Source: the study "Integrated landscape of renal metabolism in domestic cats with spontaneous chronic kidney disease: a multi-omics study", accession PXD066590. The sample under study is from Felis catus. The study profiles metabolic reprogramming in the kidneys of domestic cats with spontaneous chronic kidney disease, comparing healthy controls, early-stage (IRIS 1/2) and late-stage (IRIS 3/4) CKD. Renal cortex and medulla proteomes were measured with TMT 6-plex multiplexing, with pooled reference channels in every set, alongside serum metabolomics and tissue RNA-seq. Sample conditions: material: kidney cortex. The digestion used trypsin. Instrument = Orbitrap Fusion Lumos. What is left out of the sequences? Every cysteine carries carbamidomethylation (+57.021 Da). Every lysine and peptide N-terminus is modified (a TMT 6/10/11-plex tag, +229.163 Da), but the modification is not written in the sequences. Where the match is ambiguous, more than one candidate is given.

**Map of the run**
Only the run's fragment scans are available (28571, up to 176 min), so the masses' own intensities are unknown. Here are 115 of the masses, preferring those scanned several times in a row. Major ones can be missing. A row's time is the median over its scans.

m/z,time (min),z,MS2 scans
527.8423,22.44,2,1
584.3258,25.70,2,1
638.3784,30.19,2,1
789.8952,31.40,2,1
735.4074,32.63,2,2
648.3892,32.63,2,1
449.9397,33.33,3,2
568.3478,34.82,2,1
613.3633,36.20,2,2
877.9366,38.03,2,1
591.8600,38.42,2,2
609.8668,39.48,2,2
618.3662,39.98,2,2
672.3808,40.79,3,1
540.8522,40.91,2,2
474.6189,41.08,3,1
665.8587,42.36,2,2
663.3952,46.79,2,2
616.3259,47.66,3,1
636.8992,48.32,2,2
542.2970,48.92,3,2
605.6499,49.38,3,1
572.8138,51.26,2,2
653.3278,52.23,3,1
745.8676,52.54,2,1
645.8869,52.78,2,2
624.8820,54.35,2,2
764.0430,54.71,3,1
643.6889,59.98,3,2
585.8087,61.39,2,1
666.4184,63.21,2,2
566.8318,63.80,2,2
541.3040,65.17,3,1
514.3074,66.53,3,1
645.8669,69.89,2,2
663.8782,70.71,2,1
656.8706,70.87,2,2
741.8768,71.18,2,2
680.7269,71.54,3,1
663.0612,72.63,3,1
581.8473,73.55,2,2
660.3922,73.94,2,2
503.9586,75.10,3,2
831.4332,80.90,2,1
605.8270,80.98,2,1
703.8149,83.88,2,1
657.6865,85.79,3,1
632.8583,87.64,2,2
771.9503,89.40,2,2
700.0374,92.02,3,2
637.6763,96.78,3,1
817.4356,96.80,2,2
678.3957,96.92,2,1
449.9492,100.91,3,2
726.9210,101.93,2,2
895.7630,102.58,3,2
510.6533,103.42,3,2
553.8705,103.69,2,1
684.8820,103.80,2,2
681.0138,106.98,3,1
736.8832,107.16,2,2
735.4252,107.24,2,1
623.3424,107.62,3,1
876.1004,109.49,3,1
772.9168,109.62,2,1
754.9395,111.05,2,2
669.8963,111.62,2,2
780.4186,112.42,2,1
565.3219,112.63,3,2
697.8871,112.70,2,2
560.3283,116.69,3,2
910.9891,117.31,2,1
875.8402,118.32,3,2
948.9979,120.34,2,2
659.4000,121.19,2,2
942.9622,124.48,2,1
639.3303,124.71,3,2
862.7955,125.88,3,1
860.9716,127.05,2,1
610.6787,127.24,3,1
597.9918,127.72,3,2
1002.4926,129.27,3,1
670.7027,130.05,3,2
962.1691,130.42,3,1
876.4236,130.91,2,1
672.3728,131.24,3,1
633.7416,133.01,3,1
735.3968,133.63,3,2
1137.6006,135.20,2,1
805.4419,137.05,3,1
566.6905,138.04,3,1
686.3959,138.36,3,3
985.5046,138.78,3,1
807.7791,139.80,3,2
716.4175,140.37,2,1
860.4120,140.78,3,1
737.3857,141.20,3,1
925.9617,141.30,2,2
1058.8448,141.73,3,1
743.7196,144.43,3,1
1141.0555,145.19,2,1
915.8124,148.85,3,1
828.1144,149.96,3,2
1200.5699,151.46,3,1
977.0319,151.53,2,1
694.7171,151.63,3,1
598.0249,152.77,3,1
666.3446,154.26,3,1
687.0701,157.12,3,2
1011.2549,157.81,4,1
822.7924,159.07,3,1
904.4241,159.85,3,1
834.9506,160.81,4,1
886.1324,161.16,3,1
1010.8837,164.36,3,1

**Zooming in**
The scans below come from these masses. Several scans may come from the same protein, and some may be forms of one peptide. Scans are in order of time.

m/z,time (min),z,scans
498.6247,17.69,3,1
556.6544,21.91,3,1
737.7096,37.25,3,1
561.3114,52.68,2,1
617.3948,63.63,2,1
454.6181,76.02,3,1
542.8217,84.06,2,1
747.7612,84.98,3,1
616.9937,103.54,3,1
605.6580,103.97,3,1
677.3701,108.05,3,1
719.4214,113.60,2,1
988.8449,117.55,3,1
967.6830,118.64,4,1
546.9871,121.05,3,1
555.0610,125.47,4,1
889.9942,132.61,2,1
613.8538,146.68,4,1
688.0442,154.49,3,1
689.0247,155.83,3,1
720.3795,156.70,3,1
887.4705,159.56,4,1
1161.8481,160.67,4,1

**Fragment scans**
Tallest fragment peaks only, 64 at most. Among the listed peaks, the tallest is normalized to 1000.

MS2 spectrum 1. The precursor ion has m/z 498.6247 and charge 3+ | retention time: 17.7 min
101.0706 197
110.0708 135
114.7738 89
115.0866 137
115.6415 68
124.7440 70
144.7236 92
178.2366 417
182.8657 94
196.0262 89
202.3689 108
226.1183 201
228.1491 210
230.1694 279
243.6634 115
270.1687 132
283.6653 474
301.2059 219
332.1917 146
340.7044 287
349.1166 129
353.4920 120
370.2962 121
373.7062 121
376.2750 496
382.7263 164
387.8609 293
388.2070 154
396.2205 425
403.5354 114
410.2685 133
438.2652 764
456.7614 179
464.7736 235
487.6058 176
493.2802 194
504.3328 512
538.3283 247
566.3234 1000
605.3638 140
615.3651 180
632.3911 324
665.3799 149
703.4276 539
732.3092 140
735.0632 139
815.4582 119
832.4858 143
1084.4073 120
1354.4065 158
Peak labels: Imm-Q = 101.0706; Imm-H = 110.0708; QP internal = 226.1183; tag ion = 230.1694; b3^2 = 283.6653; b1 = 301.2059; b4^2 = 332.1917; y1 = 376.2750; b5^2 = 396.2205; a2 = 410.2685; b2 = 438.2652; y6^2 = 464.7736; y2 = 504.3328; a3 = 538.3283; b3 = 566.3234; y3-NH3 = 615.3651; y3 = 632.3911; y4 = 703.4276
Putative peptide: AHQPQAQQK (0.99)
From: Papilin, proteoglycan like sulfated glycoprotein (PAPLN, A0ABI7ZKJ8)

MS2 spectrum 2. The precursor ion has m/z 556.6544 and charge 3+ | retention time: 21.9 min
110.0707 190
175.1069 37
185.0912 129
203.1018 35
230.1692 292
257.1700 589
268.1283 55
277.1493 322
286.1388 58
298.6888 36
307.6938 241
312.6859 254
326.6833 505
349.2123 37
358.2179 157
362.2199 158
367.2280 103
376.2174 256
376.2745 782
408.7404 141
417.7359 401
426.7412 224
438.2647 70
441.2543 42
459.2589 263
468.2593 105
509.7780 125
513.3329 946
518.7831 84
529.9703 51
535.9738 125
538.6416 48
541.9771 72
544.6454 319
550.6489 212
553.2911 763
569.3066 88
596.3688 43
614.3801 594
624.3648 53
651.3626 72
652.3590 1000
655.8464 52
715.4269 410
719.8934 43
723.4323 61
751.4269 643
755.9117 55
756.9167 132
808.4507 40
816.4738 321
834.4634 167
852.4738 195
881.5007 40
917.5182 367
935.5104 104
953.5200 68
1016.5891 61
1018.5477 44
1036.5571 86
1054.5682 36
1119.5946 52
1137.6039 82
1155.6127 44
Peak labels: Imm-H = 110.0707; TT-CO internal = 175.1069; TT-H2O internal = 185.0912; TT internal = 203.1018; tag ion = 230.1692; y2^2 = 257.1700; b3^2 = 277.1493; ADV internal = 286.1388; y3-H2O^2 = 298.6888; y3^2 = 307.6938; b4^2 = 326.6833; y4-H2O^2 = 349.2123; y4^2 = 358.2179; b1 = 367.2280; b5^2 = 376.2174; y1 = 376.2745; y5^2 = 408.7404; b6-H2O^2 = 417.7359; b6^2 = 426.7412; b2 = 438.2647; b7-H2O^2 = 468.2593; y2 = 513.3329; b8-H2O^2 = 518.7831; p-H2O^3 = 550.6489; b3 = 553.2911; b9-H2O^2 = 569.3066; y3-H2O = 596.3688; y3 = 614.3801; a4 = 624.3648; y10^2 = 651.3626; b4 = 652.3590; y4 = 715.4269; a5 = 723.4323; b5 = 751.4269; y5 = 816.4738; b6-H2O = 834.4634; b6 = 852.4738; y6 = 917.5182; b7-H2O = 935.5104; b7 = 953.5200; y7 = 1016.5891; b8-H2O = 1036.5571; b8 = 1054.5682; b9-H2O = 1137.6039; b9 = 1155.6127
Putative peptide: HADVVTTTTHK (0.99)
From: Serine hydroxymethyltransferase (SHMT2, A0ABI7YGU1)

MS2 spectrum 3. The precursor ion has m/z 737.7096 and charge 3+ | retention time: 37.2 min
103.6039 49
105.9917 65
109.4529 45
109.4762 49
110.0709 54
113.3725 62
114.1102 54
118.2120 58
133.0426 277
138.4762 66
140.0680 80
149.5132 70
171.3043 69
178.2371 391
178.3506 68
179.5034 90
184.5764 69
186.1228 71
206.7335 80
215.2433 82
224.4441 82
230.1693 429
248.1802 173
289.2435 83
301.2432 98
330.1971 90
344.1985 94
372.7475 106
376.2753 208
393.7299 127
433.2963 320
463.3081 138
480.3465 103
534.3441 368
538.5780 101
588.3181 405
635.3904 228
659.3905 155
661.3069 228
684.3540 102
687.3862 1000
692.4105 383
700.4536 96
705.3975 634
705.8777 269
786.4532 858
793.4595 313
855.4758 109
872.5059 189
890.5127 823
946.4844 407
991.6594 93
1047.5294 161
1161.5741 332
Peak labels: Imm-C(cam) = 133.0426; tag ion = 230.1693; y1 = 376.2753; y2 = 433.2963; y3 = 534.3441; b3 = 588.3181; y4 = 635.3904; a4 = 659.3905; b4 = 687.3862; y5 = 692.4105; b5 = 786.4532; y6 = 793.4595; y7-H2O = 872.5059; y7 = 890.5127; b6 = 946.4844; b7 = 1047.5294; b8 = 1161.5741
Putative peptide: TQEVVCTNCPTGTTGK (0.99)
From: Laminin subunit gamma 1 (LAMC1, A0ABI7WDT1)

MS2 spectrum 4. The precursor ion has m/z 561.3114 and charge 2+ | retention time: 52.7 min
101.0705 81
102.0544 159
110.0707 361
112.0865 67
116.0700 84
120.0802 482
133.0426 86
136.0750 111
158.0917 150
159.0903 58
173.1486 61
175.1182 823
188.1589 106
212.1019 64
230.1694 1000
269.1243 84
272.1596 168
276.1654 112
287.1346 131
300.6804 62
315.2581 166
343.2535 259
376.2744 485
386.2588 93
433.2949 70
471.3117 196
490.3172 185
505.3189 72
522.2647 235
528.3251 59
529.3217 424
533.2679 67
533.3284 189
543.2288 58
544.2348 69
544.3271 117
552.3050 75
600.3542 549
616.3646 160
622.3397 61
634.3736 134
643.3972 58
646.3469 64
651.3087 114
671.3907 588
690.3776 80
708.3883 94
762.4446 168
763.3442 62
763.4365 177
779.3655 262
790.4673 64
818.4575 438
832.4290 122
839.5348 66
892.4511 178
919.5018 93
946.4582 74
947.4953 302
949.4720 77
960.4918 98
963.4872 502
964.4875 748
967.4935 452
Peak labels: Imm-Q = 101.0705; Imm-E = 102.0544; Imm-R-NH3 = 112.0865; Imm-F = 120.0802; y1-NH3 = 158.0917; y1 = 175.1182; tag ion = 230.1694; y2-NH3 = 287.1346; a1 = 315.2581; b1 = 343.2535; b2 = 471.3117; y4 = 522.2647; p-H2O^2 = 552.3050; b3 = 600.3542; a4 = 643.3972; y5 = 651.3087; b4 = 671.3907; y6 = 779.3655; a5 = 790.4673; b5 = 818.4575; a6 = 919.5018; b6 = 947.4953
Putative peptide: LQEAFER (0.99)
From: 55 kDa erythrocyte membrane protein (MPP1, A0ABI7VTB0)

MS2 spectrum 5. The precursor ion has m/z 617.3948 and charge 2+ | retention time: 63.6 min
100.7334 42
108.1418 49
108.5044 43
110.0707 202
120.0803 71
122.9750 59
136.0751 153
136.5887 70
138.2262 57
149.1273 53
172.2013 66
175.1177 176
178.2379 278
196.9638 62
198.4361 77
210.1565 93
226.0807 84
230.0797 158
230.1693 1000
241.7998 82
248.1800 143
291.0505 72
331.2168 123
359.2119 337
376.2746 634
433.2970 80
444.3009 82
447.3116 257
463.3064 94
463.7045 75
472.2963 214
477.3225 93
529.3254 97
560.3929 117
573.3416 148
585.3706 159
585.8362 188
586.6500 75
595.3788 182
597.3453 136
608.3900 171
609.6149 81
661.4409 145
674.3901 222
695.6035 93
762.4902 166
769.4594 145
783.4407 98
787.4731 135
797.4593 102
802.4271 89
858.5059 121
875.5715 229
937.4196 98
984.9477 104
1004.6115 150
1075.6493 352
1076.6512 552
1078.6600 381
Peak labels: tag ion = 230.1693; a1 = 331.2168; b1 = 359.2119; y1 = 376.2746; a2 = 444.3009; y2 = 447.3116; b2 = 472.2963; y3 = 560.3929; b3 = 573.3416; p-H2O^2 = 608.3900; y4 = 661.4409; b4 = 674.3901; y5 = 762.4902; b5-H2O = 769.4594; b5 = 787.4731; b6 = 858.5059; y6 = 875.5715
Putative peptide: ELTTLAK (0.99)
From: Uridine 5'-monophosphate synthase (UMPS, A0ABI7ZKL7)

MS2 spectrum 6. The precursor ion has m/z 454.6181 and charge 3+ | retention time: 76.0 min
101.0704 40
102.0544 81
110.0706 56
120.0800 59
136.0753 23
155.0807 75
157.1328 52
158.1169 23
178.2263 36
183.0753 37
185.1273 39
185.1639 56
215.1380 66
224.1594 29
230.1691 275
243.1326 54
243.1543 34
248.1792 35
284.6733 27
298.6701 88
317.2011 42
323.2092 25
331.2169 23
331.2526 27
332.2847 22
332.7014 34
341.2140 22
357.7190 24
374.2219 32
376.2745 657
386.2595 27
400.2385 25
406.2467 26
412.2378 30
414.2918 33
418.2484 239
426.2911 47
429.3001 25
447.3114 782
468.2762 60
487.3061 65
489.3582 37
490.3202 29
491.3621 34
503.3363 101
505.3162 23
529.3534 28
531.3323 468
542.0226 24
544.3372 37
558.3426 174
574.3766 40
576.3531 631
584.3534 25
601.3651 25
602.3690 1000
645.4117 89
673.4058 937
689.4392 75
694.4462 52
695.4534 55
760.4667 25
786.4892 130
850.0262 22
Peak labels: Imm-E = 102.0544; IA-CO internal = 157.1328; IA internal = 185.1273; TI internal = 215.1380; y2^2 = 224.1594; tag ion = 230.1691; LE internal = 243.1326; b1 = 317.2011; y1 = 376.2745; b2-H2O = 400.2385; b2 = 418.2484; y2-H2O = 429.3001; y2 = 447.3114; a3 = 503.3363; b3 = 531.3323; y3-H2O = 558.3426; a4 = 574.3766; y3 = 576.3531; b4-H2O = 584.3534; b4 = 602.3690; a5 = 645.4117; b5 = 673.4058; y4 = 689.4392; y5 = 760.4667; b6 = 786.4892
Putative peptide: STIAALEAK (0.99)
From: Myosin heavy chain 11 (MYH11, A0ABI7XLU1)

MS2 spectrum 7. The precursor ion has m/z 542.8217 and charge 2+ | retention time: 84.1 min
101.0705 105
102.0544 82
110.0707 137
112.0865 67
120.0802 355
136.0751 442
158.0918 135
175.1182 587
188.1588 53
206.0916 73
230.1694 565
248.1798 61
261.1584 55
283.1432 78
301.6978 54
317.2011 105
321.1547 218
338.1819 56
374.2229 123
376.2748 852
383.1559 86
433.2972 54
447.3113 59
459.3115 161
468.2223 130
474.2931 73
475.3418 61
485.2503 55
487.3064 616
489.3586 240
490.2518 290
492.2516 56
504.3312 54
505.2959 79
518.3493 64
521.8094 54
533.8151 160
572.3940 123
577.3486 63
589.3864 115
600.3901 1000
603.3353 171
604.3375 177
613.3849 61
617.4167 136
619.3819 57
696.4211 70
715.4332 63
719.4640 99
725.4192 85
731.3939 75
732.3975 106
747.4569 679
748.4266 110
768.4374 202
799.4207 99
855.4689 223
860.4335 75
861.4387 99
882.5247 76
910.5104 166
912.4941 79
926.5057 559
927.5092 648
Peak labels: Imm-R-NH3 = 112.0865; Imm-F = 120.0802; Imm-Y = 136.0751; y1-NH3 = 158.0918; y1 = 175.1182; tag ion = 230.1694; IF internal = 261.1584; b1 = 317.2011; y2-NH3 = 321.1547; y2 = 338.1819; b2 = 374.2229; a3 = 459.3115; y3-NH3 = 468.2223; y3 = 485.2503; b3 = 487.3064; p-H2O^2 = 533.8151; a4 = 572.3940; b4 = 600.3901; a5 = 719.4640; b5 = 747.4569; y6 = 768.4374
Putative peptide: SGLIFYR (0.99)
From: Serine hydroxymethyltransferase (SHMT2, A0ABI7YGU1)

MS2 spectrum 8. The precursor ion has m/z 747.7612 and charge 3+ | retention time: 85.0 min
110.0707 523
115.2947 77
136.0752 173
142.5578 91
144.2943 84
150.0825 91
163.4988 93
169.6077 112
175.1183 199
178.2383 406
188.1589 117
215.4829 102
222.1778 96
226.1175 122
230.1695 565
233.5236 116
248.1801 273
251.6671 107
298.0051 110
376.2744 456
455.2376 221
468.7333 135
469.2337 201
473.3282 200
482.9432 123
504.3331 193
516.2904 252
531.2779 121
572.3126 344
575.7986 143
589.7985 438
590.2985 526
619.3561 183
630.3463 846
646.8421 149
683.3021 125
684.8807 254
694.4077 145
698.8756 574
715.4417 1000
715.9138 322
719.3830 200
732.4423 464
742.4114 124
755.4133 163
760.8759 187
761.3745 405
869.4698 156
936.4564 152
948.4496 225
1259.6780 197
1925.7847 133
Peak labels: Imm-H = 110.0707; tag ion = 230.1695; y1 = 376.2744; y2 = 504.3331; b5^2 = 516.2904; y3 = 619.3561; b7^2 = 630.3463; b8^2 = 698.8756; y4 = 732.4423; b9^2 = 755.4133; b11^2 = 869.4698; b7 = 1259.6780
Putative peptide: KEAEDLDHLIDQK (0.99)
From: Laminin subunit gamma 1 (LAMC1, A0ABI7WDT1)

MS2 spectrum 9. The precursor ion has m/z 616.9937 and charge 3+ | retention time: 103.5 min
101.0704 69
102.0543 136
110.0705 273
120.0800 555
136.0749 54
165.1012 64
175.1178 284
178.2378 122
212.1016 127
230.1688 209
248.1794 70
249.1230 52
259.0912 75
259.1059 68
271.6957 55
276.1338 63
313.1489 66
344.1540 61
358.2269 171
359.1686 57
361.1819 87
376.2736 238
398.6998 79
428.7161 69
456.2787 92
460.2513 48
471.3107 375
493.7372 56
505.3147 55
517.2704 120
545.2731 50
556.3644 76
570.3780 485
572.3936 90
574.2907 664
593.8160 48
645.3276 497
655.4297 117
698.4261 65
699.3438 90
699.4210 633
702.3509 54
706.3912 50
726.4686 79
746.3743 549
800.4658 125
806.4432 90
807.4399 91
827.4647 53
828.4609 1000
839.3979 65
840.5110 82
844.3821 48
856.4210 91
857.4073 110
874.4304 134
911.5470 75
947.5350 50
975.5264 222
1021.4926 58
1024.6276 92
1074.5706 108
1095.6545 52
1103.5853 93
Peak labels: Imm-Q = 101.0704; Imm-E = 102.0543; Imm-F = 120.0800; y1 = 175.1178; tag ion = 230.1688; EE internal = 259.0912; FQ internal = 276.1338; y3-NH3 = 344.1540; b1 = 358.2269; y3 = 361.1819; y9-H2O^2 = 428.7161; y4 = 460.2513; b2 = 471.3107; y5 = 517.2704; b3 = 570.3780; y6 = 574.2907; y7 = 645.3276; b4 = 699.4210; y8 = 746.3743; a5 = 800.4658; b5 = 828.4609; y9-H2O = 856.4210; y9-NH3 = 857.4073; y9 = 874.4304; a6 = 947.5350; b6 = 975.5264; y10 = 1021.4926; b7 = 1103.5853
Putative peptide: QLVEEFQTAGGVGER (0.99)
From: Choline/carnitine acyltransferase domain-containing protein (CRAT, A0ABI7XV32)

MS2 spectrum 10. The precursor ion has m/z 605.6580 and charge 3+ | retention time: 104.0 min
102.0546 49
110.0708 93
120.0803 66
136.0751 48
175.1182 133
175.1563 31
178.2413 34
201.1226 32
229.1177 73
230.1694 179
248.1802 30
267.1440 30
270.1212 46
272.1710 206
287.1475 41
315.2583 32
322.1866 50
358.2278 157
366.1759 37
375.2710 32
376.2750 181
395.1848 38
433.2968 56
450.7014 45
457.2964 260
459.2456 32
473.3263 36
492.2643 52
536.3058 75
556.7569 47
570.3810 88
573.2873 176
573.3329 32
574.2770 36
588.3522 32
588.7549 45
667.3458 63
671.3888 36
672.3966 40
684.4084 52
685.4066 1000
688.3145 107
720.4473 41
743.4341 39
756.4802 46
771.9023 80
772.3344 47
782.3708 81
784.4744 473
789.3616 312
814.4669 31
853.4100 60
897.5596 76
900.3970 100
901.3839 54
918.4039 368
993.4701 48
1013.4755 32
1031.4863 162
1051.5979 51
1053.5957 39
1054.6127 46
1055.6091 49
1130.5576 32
Peak labels: Imm-E = 102.0546; Imm-H = 110.0708; Imm-F = 120.0803; y1 = 175.1182; ID-CO internal = 201.1226; ID internal = 229.1177; tag ion = 230.1694; y4^2 = 287.1475; y2 = 322.1866; b1 = 358.2278; y6^2 = 395.1848; y7-H2O^2 = 450.7014; b2 = 457.2964; y3 = 459.2456; b3 = 570.3810; y4 = 573.2873; b4 = 685.4066; y5 = 688.3145; a5 = 756.4802; y6-NH3 = 772.3344; b5 = 784.4744; y6 = 789.3616; b6 = 897.5596; y7-H2O = 900.3970; y7-NH3 = 901.3839; y7 = 918.4039; y8-H2O = 1013.4755; y8 = 1031.4863; y9 = 1130.5576
Putative peptide: QVIDVLETDNHFR (0.99)
From: EF-hand domain-containing protein (NUCB2, A0ABI7XS89)

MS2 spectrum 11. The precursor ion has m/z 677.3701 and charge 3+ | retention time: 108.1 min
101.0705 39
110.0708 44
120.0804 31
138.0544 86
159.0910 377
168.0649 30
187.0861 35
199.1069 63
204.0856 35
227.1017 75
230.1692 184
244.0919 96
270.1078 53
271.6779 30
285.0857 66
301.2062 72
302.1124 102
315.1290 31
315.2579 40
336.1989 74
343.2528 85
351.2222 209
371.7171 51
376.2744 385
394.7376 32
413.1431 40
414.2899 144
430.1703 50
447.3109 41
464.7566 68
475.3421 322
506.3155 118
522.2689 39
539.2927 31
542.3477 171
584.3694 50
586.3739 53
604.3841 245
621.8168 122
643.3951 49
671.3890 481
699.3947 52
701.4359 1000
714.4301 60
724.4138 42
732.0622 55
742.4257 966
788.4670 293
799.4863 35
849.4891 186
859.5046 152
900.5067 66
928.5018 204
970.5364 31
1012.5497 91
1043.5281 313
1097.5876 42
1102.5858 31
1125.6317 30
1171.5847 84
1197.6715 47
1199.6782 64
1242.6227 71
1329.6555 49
Peak labels: Imm-Q = 101.0705; Imm-W = 159.0910; PE-CO internal = 199.1069; PE internal = 227.1017; tag ion = 230.1692; DQ internal = 244.0919; b1 = 301.2062; WD internal = 302.1124; DQA internal = 315.1290; y4^2 = 351.2222; y1 = 376.2744; y5^2 = 394.7376; b2 = 414.2899; WDQ internal = 430.1703; y2 = 475.3421; b3 = 542.3477; y3-H2O = 586.3739; y3 = 604.3841; a4 = 643.3951; b4 = 671.3890; y4 = 701.4359; a5 = 714.4301; b5-H2O = 724.4138; b5 = 742.4257; y5 = 788.4670; y6 = 859.5046; a6 = 900.5067; b6 = 928.5018; y7-NH3 = 970.5364; b7 = 1043.5281; y8 = 1102.5858; b8 = 1171.5847; b9 = 1242.6227; b10 = 1329.6555
Putative peptide: AIQEAWDQASPEVK (0.99)
From: Retinol dehydrogenase 16 (RDH16, A0ABI7Y505)

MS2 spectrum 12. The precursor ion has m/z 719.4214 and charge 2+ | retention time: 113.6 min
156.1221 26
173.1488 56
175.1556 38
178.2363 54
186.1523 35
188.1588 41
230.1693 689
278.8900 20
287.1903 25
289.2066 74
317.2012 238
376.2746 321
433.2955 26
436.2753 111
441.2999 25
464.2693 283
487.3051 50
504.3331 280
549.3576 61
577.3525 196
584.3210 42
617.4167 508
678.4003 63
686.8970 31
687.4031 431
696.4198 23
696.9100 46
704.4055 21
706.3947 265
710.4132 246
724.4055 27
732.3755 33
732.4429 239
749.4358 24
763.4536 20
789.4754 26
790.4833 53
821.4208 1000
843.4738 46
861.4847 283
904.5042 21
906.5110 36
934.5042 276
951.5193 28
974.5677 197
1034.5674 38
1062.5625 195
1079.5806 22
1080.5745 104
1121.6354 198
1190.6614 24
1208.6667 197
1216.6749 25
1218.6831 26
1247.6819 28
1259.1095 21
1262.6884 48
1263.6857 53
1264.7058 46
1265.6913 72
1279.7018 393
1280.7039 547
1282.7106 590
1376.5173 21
Peak labels: tag ion = 230.1693; a1 = 289.2066; b1 = 317.2012; y1 = 376.2746; a2 = 436.2753; b2 = 464.2693; y2-NH3 = 487.3051; y2 = 504.3331; a3 = 549.3576; b3 = 577.3525; y3 = 617.4167; a4 = 678.4003; b4 = 706.3947; p-H2O^2 = 710.4132; y4 = 732.4429; b5 = 821.4208; y5-H2O = 843.4738; y5 = 861.4847; a6 = 906.5110; b6 = 934.5042; y6 = 974.5677; a7 = 1034.5674; b7 = 1062.5625; y7 = 1121.6354
Putative peptide: SFLEDIQK (0.99)
From: 6-phosphogluconate dehydrogenase, decarboxylating (PGD, A0ABI8A0Y7)

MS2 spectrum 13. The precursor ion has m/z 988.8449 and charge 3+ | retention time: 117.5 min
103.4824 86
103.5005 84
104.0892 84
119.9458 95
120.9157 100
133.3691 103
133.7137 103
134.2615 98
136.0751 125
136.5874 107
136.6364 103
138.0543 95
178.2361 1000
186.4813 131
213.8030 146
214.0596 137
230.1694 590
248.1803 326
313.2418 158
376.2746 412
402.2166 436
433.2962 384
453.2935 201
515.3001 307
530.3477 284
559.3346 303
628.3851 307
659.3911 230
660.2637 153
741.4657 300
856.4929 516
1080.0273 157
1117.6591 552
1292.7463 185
Peak labels: tag ion = 230.1694; y1 = 376.2746; b2 = 402.2166; y2 = 433.2962; y4^2 = 453.2935; b3 = 515.3001; y6^2 = 559.3346; b4 = 628.3851; y8^2 = 659.3911; b5 = 741.4657; b6 = 856.4929; y6 = 1117.6591
Putative peptide: GDILLDENCCVESLPDKDGK (0.99)
From: PH domain-containing protein (SWAP70, A0ABI7Y772)

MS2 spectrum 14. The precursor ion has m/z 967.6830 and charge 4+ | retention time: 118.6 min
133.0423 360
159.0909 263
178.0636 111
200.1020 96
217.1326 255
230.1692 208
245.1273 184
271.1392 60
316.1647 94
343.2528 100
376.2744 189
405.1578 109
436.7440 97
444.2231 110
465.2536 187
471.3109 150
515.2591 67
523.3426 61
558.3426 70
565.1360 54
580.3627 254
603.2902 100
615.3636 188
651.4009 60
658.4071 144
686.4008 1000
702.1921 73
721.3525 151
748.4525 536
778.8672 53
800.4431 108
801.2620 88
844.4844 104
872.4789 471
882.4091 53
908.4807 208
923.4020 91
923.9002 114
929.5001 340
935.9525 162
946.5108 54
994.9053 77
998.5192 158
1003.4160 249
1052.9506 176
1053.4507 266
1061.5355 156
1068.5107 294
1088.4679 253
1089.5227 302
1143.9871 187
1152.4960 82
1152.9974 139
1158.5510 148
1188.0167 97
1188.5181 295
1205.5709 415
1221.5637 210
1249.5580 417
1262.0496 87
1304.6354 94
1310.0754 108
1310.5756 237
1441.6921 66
Peak labels: Imm-C(cam) = 133.0423; Imm-W = 159.0909; AQ internal = 200.1020; PF-CO internal = 217.1326; tag ion = 230.1692; PF internal = 245.1273; AQA internal = 271.1392; PFA internal = 316.1647; b1 = 343.2528; y1 = 376.2744; CPF internal = 405.1578; PFAQ internal = 444.2231; b2 = 471.3109; PFAQA internal = 515.2591; y2 = 523.3426; b3 = 558.3426; CCED internal = 565.1360; y3 = 580.3627; y8^2 = 603.2902; b4 = 615.3636; y4 = 651.4009; a5 = 658.4071; b5 = 686.4008; y10^2 = 721.3525; y5 = 748.4525; y11^2 = 778.8672; a6 = 844.4844; b6 = 872.4789; y6 = 908.4807; y13^2 = 923.4020; y13^2 13C = 923.9002; b7 = 929.5001; y14-NH3^2 = 994.9053; y14^2 = 1003.4160; y15^2 = 1052.9506; y15^2 13C = 1053.4507; a8 = 1061.5355; y7 = 1068.5107; y16^2 = 1088.4679; b8 = 1089.5227; y17-NH3^2 = 1143.9871; y17^2 = 1152.4960; y17^2 13C = 1152.9974; y18^2 = 1188.0167; y8 = 1205.5709; a9 = 1221.5637; b9 = 1249.5580; y9 = 1304.6354; y20^2 = 1310.0754; y20^2 13C = 1310.5756; y10 = 1441.6921
Putative peptide: LQSGAWGCCPFAQAVCCEDHVHCCPAGFK (0.99)
From: G-protein coupled receptors family 2 profile 1 domain-containing protein (GRN, A0ABI7ZKN1)

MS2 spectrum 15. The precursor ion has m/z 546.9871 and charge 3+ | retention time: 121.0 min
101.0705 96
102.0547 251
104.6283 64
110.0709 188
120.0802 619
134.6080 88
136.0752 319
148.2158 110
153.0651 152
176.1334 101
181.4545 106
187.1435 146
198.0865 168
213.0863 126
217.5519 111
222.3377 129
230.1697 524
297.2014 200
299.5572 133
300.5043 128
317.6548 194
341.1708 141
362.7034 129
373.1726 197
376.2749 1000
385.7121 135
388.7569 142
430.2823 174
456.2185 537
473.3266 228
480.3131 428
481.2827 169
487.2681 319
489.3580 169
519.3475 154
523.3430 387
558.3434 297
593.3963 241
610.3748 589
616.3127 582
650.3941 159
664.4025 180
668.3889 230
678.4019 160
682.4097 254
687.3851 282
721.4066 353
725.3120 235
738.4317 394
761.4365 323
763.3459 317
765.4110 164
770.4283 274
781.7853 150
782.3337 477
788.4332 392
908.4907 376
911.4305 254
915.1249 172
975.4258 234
Peak labels: Imm-Q = 101.0705; Imm-E = 102.0547; Imm-F = 120.0802; tag ion = 230.1697; y1 = 376.2749; b2 = 430.2823; y2 = 523.3430; b3 = 558.3434; y3 = 610.3748; b4 = 687.3851; y4-NH3 = 721.4066; y4 = 738.4317; b5-H2O = 770.4283; b5 = 788.4332
Putative peptide: SLQETIQSFK (0.99)
From: Transmembrane protein 214 (TMEM214, A0ABI7XFY8)

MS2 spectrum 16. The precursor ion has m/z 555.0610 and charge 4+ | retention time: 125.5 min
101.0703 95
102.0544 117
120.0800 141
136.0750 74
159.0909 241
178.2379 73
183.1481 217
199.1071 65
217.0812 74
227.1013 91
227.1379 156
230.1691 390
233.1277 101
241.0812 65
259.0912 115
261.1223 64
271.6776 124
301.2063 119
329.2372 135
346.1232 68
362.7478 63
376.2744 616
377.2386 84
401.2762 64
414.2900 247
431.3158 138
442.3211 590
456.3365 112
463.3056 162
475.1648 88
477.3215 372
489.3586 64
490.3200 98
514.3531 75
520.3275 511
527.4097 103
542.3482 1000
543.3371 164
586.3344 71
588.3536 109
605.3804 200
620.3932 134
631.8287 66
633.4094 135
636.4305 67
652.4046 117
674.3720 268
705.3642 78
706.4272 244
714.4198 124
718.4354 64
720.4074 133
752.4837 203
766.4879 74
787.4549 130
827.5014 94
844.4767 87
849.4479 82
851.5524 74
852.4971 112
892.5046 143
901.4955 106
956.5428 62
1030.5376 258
Peak labels: Imm-Q = 101.0703; Imm-E = 102.0544; Imm-W = 159.0909; tag ion = 230.1691; b1 = 301.2063; SEE internal = 346.1232; y1 = 376.2744; b2 = 414.2900; SEEE internal = 475.1648; y2 = 477.3215; a3 = 514.3531; b3 = 542.3482; y3-NH3 = 588.3536; y3 = 605.3804; y4 = 706.4272; b5 = 752.4837; b6 = 851.5524; y5 = 892.5046
Putative peptide: ALQPIVSEEEWTQTK (0.99)
From: Choline/carnitine acyltransferase domain-containing protein (CRAT, A0ABI7XV32)
Probably co-isolated: AIEMLGGELGSK, charge 3, m/z 554.99; its peaks: y2 = 463.3056; y3 = 520.3275; y4 = 633.4094; b4 = 674.3720; b5 = 787.4549; b6 = 844.4767; b7 = 901.4955; b8 = 1030.5376

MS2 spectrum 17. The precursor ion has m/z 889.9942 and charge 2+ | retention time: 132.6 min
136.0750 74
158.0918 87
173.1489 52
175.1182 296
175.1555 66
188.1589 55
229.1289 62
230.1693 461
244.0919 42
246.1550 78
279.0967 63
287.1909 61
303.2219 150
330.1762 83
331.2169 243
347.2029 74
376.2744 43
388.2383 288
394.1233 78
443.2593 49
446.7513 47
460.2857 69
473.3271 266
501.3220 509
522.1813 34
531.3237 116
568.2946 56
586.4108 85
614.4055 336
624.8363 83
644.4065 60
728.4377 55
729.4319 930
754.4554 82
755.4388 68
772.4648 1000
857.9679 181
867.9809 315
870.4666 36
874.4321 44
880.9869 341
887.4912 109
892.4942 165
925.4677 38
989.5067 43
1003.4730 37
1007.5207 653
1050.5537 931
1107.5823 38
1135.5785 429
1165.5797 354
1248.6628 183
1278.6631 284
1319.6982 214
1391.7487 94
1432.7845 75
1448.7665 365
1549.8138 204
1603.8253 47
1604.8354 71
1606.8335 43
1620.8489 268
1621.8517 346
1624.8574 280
Peak labels: Imm-Y = 136.0750; y1-NH3 = 158.0918; y1 = 175.1182; y2-NH3 = 229.1289; tag ion = 230.1693; DQ internal = 244.0919; y2 = 246.1550; DY internal = 279.0967; a1 = 303.2219; y3-NH3 = 330.1762; b1 = 331.2169; y3 = 347.2029; b2 = 388.2383; DYD internal = 394.1233; y4-NH3 = 443.2593; y4 = 460.2857; a3 = 473.3271; b3 = 501.3220; DYDQ internal = 522.1813; y5 = 531.3237; a4 = 586.4108; b4 = 614.4055; y6 = 644.4065; b5 = 729.4319; y7-H2O = 754.4554; y7-NH3 = 755.4388; y7 = 772.4648; y8-NH3 = 870.4666; p-H2O^2 = 880.9869; y8 = 887.4912; b6 = 892.4942; b7-H2O = 989.5067; b7 = 1007.5207; y9 = 1050.5537; a8 = 1107.5823; b8 = 1135.5785; y10 = 1165.5797; b9 = 1248.6628; y11 = 1278.6631; b10 = 1319.6982; y12 = 1391.7487; b11 = 1432.7845; y13 = 1448.7665
Putative peptide: TGLIDYDQLALTAR (0.99)
From: Serine hydroxymethyltransferase (SHMT2, A0ABI7YGU1)

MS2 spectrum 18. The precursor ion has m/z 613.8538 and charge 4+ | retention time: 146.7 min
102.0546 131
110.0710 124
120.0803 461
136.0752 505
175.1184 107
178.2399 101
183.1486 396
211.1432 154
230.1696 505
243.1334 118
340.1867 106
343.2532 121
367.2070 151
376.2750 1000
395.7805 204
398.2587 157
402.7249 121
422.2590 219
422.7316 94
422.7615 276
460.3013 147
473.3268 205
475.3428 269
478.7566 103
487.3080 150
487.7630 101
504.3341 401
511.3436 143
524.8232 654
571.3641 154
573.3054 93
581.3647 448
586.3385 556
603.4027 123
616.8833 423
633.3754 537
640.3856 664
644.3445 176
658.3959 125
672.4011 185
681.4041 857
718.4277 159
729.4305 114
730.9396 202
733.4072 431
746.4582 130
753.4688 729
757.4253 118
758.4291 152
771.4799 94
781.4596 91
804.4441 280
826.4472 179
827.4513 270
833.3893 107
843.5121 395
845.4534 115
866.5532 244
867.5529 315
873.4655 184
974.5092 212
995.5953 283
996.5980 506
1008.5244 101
Peak labels: Imm-E = 102.0546; Imm-F = 120.0803; tag ion = 230.1696; b1 = 343.2532; y1 = 376.2750; y3^2 = 395.7805; y4^2 = 460.3013; y5^2 = 524.8232; y6^2 = 581.3647; b3 = 586.3385; y7^2 = 616.8833; y8-H2O^2 = 672.4011; y8^2 = 681.4041; y9^2 = 730.9396; b4 = 733.4072; y10^2 = 781.4596; b5 = 804.4441; b6-H2O = 873.4655; b7-H2O = 974.5092
Putative peptide: LQDFASTVEALEEGKK (0.99)
From: Myosin heavy chain 11 (MYH11, A0ABI7XLU1)

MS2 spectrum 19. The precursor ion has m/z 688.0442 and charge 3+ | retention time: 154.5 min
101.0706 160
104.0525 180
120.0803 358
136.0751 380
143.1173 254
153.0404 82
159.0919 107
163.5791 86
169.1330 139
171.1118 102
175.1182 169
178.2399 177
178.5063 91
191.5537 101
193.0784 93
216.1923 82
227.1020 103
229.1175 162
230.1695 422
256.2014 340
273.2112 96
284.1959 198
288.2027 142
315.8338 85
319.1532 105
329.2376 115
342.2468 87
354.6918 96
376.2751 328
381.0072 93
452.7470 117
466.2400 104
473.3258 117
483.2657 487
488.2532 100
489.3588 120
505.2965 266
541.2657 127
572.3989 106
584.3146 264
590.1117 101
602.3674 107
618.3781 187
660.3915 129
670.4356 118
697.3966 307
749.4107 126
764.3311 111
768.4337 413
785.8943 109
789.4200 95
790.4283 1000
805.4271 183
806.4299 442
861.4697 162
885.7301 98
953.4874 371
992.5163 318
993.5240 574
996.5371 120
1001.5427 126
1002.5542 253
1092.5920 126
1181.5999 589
Peak labels: Imm-Q = 101.0706; Imm-F = 120.0803; Imm-Y = 136.0751; y1 = 175.1182; tag ion = 230.1695; y4-NH3 = 466.2400; y4 = 483.2657; b2 = 505.2965; y5 = 584.3146; b3 = 618.3781; y6 = 697.3966; y7 = 768.4337; b5 = 790.4283; b6 = 953.4874; y9 = 996.5371; y10-NH3 = 1092.5920; b8 = 1181.5999
Putative peptide: FQIGDYLDIAITPPNR (0.99)
From: Histone deacetylase complex subunit SAP18 (SAP18, A0ABI7Z2P1)

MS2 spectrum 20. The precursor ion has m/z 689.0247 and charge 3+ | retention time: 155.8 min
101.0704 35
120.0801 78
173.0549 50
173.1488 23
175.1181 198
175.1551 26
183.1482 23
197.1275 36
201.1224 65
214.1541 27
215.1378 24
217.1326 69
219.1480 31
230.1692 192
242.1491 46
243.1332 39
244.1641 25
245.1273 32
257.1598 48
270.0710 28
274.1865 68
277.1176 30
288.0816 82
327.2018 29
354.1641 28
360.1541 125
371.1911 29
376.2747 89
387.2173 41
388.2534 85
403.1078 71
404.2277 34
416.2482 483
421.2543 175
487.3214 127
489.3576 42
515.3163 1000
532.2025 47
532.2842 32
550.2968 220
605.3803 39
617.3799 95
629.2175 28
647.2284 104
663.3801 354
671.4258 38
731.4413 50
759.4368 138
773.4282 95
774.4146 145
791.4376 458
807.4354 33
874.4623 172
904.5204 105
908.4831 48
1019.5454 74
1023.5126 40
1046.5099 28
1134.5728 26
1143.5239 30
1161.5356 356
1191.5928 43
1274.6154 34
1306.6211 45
Peak labels: Imm-Q = 101.0704; Imm-F = 120.0801; DG internal = 173.0549; y1 = 175.1181; VP internal = 197.1275; IQ-CO internal = 214.1541; LE-CO internal = 215.1378; PF-CO internal = 217.1326; tag ion = 230.1692; IQ internal = 242.1491; LE internal = 243.1332; PF internal = 245.1273; y2-NH3 = 257.1598; y2 = 274.1865; EF internal = 277.1176; DGD internal = 288.0816; PFD internal = 360.1541; QLE internal = 371.1911; y6-H2O^2 = 387.2173; a1 = 388.2534; DGDD internal = 403.1078; y3-NH3 = 404.2277; b1 = 416.2482; y3 = 421.2543; a2 = 487.3214; b2 = 515.3163; PFDGD internal = 532.2025; y4-H2O = 532.2842; y4 = 550.2968; PFDGDD internal = 647.2284; y5 = 663.3801; a4 = 731.4413; b4 = 759.4368; y6-H2O = 773.4282; y6-NH3 = 774.4146; y6 = 791.4376; b5 = 874.4623; y7 = 904.5204; y8 = 1019.5454; b7 = 1046.5099; y9 = 1134.5728; b8-H2O = 1143.5239; b8 = 1161.5356; y10 = 1191.5928; b9 = 1274.6154; y11 = 1306.6211
Putative peptide: WVPFDGDDIQLEFVR (0.99)
From: Dolichyl-diphosphooligosaccharide--protein glycosyltransferase 48 kDa subunit (DDOST, A0ABI7ZZP4)

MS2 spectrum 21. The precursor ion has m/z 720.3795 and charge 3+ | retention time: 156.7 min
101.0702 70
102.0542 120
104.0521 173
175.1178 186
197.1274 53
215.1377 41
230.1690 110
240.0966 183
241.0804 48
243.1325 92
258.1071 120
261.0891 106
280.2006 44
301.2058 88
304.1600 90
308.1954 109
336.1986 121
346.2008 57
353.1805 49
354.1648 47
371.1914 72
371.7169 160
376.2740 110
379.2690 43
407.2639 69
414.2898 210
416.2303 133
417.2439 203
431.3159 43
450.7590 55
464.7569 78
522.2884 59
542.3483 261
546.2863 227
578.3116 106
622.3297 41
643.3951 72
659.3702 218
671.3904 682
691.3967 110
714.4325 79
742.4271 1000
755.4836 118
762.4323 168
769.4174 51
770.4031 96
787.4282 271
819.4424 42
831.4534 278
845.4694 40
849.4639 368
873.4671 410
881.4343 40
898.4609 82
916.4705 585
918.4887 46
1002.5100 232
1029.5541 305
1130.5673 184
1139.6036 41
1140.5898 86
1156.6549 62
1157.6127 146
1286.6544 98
Peak labels: Imm-Q = 101.0702; Imm-E = 102.0542; Imm-M = 104.0521; y1 = 175.1178; LE-CO internal = 215.1377; tag ion = 230.1690; QE-H2O internal = 240.0966; LE internal = 243.1325; QE internal = 258.1071; ME internal = 261.0891; b1 = 301.2058; y2 = 304.1600; LQE-H2O internal = 353.1805; LQE internal = 371.1914; b2 = 414.2898; y3 = 417.2439; b3 = 542.3483; y4 = 546.2863; a4 = 643.3951; y5 = 659.3702; b4 = 671.3904; a5 = 714.4325; b5 = 742.4271; y6-H2O = 769.4174; y6-NH3 = 770.4031; y6 = 787.4282; a6 = 845.4694; b6 = 873.4671; y7-H2O = 898.4609; y7 = 916.4705; b7 = 1002.5100; y8 = 1029.5541; b8 = 1130.5673; y9-H2O = 1139.6036; y9-NH3 = 1140.5898; y9 = 1157.6127; y10 = 1286.6544
Putative peptide: ALQEAMEQLEQLELER (0.99)
From: PH domain-containing protein (SWAP70, A0ABI7Y772)

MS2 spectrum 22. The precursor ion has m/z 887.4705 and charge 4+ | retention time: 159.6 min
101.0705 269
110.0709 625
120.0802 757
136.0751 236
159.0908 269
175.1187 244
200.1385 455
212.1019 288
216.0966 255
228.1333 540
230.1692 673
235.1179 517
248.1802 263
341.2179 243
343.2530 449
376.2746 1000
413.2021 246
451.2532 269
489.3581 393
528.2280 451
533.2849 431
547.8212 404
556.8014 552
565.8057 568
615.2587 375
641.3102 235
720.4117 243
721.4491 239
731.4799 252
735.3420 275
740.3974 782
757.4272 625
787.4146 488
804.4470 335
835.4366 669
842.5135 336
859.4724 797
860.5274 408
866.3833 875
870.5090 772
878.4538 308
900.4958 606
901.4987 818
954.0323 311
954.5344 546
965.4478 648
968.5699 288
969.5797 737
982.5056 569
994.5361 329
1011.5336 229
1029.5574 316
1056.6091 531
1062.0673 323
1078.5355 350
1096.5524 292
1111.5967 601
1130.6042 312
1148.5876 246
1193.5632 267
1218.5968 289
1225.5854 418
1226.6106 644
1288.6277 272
Peak labels: Imm-H = 110.0709; Imm-F = 120.0802; Imm-W = 159.0908; tag ion = 230.1692; b1 = 343.2530; y1 = 376.2746; y2 = 489.3581; y7^2 = 547.8212; b4 = 720.4117; y4 = 731.4799; y11^2 = 804.4470; b5 = 835.4366; y5-H2O = 842.5135; y5 = 860.5274; y13^2 = 954.0323; y13^2 13C = 954.5344; b6 = 982.5056; y14^2 = 1011.5336; y15^2 = 1062.0673; b7-H2O = 1078.5355; b7 = 1096.5524; y16^2 = 1111.5967; b8 = 1225.5854; b18^2 = 1226.6106
Putative peptide: ITFEDFNEVVTDWILERDPHEEILK isolated at M+1 (0.99)
From: EF-hand domain-containing protein (CETN3, A0ABI7XUU5)

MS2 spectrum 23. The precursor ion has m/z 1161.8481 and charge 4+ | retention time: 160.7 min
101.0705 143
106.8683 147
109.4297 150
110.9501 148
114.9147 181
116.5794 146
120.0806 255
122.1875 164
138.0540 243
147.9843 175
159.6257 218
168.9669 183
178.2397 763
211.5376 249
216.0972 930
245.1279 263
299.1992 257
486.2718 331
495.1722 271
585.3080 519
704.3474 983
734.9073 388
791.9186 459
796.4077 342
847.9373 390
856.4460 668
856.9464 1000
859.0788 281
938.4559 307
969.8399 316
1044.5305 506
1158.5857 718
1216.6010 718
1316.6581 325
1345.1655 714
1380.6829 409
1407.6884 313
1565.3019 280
Peak labels: no assignments
Putative peptide: none found

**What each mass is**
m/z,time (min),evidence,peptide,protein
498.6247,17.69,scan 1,AHQPQAQQK,PAPLN
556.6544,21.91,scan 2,HADVVTTTTHK,SHMT2
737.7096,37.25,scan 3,TQEVVCTNCPTGTTGK,LAMC1
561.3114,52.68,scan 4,LQEAFER,MPP1
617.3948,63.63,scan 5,ELTTLAK,UMPS
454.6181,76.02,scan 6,STIAALEAK,MYH11
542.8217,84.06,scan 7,SGLIFYR,SHMT2
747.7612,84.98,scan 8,KEAEDLDHLIDQK,LAMC1
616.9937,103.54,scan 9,QLVEEFQTAGGVGER,CRAT
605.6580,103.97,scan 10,QVIDVLETDNHFR,NUCB2
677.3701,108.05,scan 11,AIQEAWDQASPEVK,RDH16
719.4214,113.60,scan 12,SFLEDIQK,PGD
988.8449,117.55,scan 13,GDILLDENCCVESLPDKDGK,SWAP70
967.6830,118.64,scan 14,LQSGAWGCCPFAQAVCCEDHVHCCPAGFK,GRN
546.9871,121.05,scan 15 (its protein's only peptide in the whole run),SLQETIQSFK,TMEM214 (rests on one peptide)
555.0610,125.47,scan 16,ALQPIVSEEEWTQTK,CRAT
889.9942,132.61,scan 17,TGLIDYDQLALTAR,SHMT2
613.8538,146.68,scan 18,LQDFASTVEALEEGKK,MYH11
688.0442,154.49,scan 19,FQIGDYLDIAITPPNR,SAP18
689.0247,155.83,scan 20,WVPFDGDDIQLEFVR,DDOST
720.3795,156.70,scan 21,ALQEAMEQLEQLELER,SWAP70
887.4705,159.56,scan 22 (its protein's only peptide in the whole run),ITFEDFNEVVTDWILERDPHEEILK isolated at M+1,CETN3 (rests on one peptide)
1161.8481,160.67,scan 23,not assigned,-

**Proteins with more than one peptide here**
- Scans 2, 7 and 17: 3 peptides of Serine hydroxymethyltransferase (SHMT2, A0ABI7YGU1). These scans cover residues 529-542, 598-608 and 615-621 of its 832 residues.
- Scans 3 and 8: 2 peptides of Laminin subunit gamma 1 (LAMC1, A0ABI7WDT1). These scans cover residues 753-768 and 1257-1269 of its 1575 residues.
- Scans 6 and 18: 2 peptides of Myosin heavy chain 11 (MYH11, A0ABI7XLU1). These scans cover residues 1387-1402 and 1821-1829 of its 1979 residues.
- Scans 9 and 16: 2 peptides of Choline/carnitine acyltransferase domain-containing protein (CRAT, A0ABI7XV32). These scans cover residues 53-82 of its 626 residues.
- Scans 13 and 21: 2 peptides of PH domain-containing protein (SWAP70, A0ABI7Y772). These scans cover residues 252-271 and 495-510 of its 585 residues.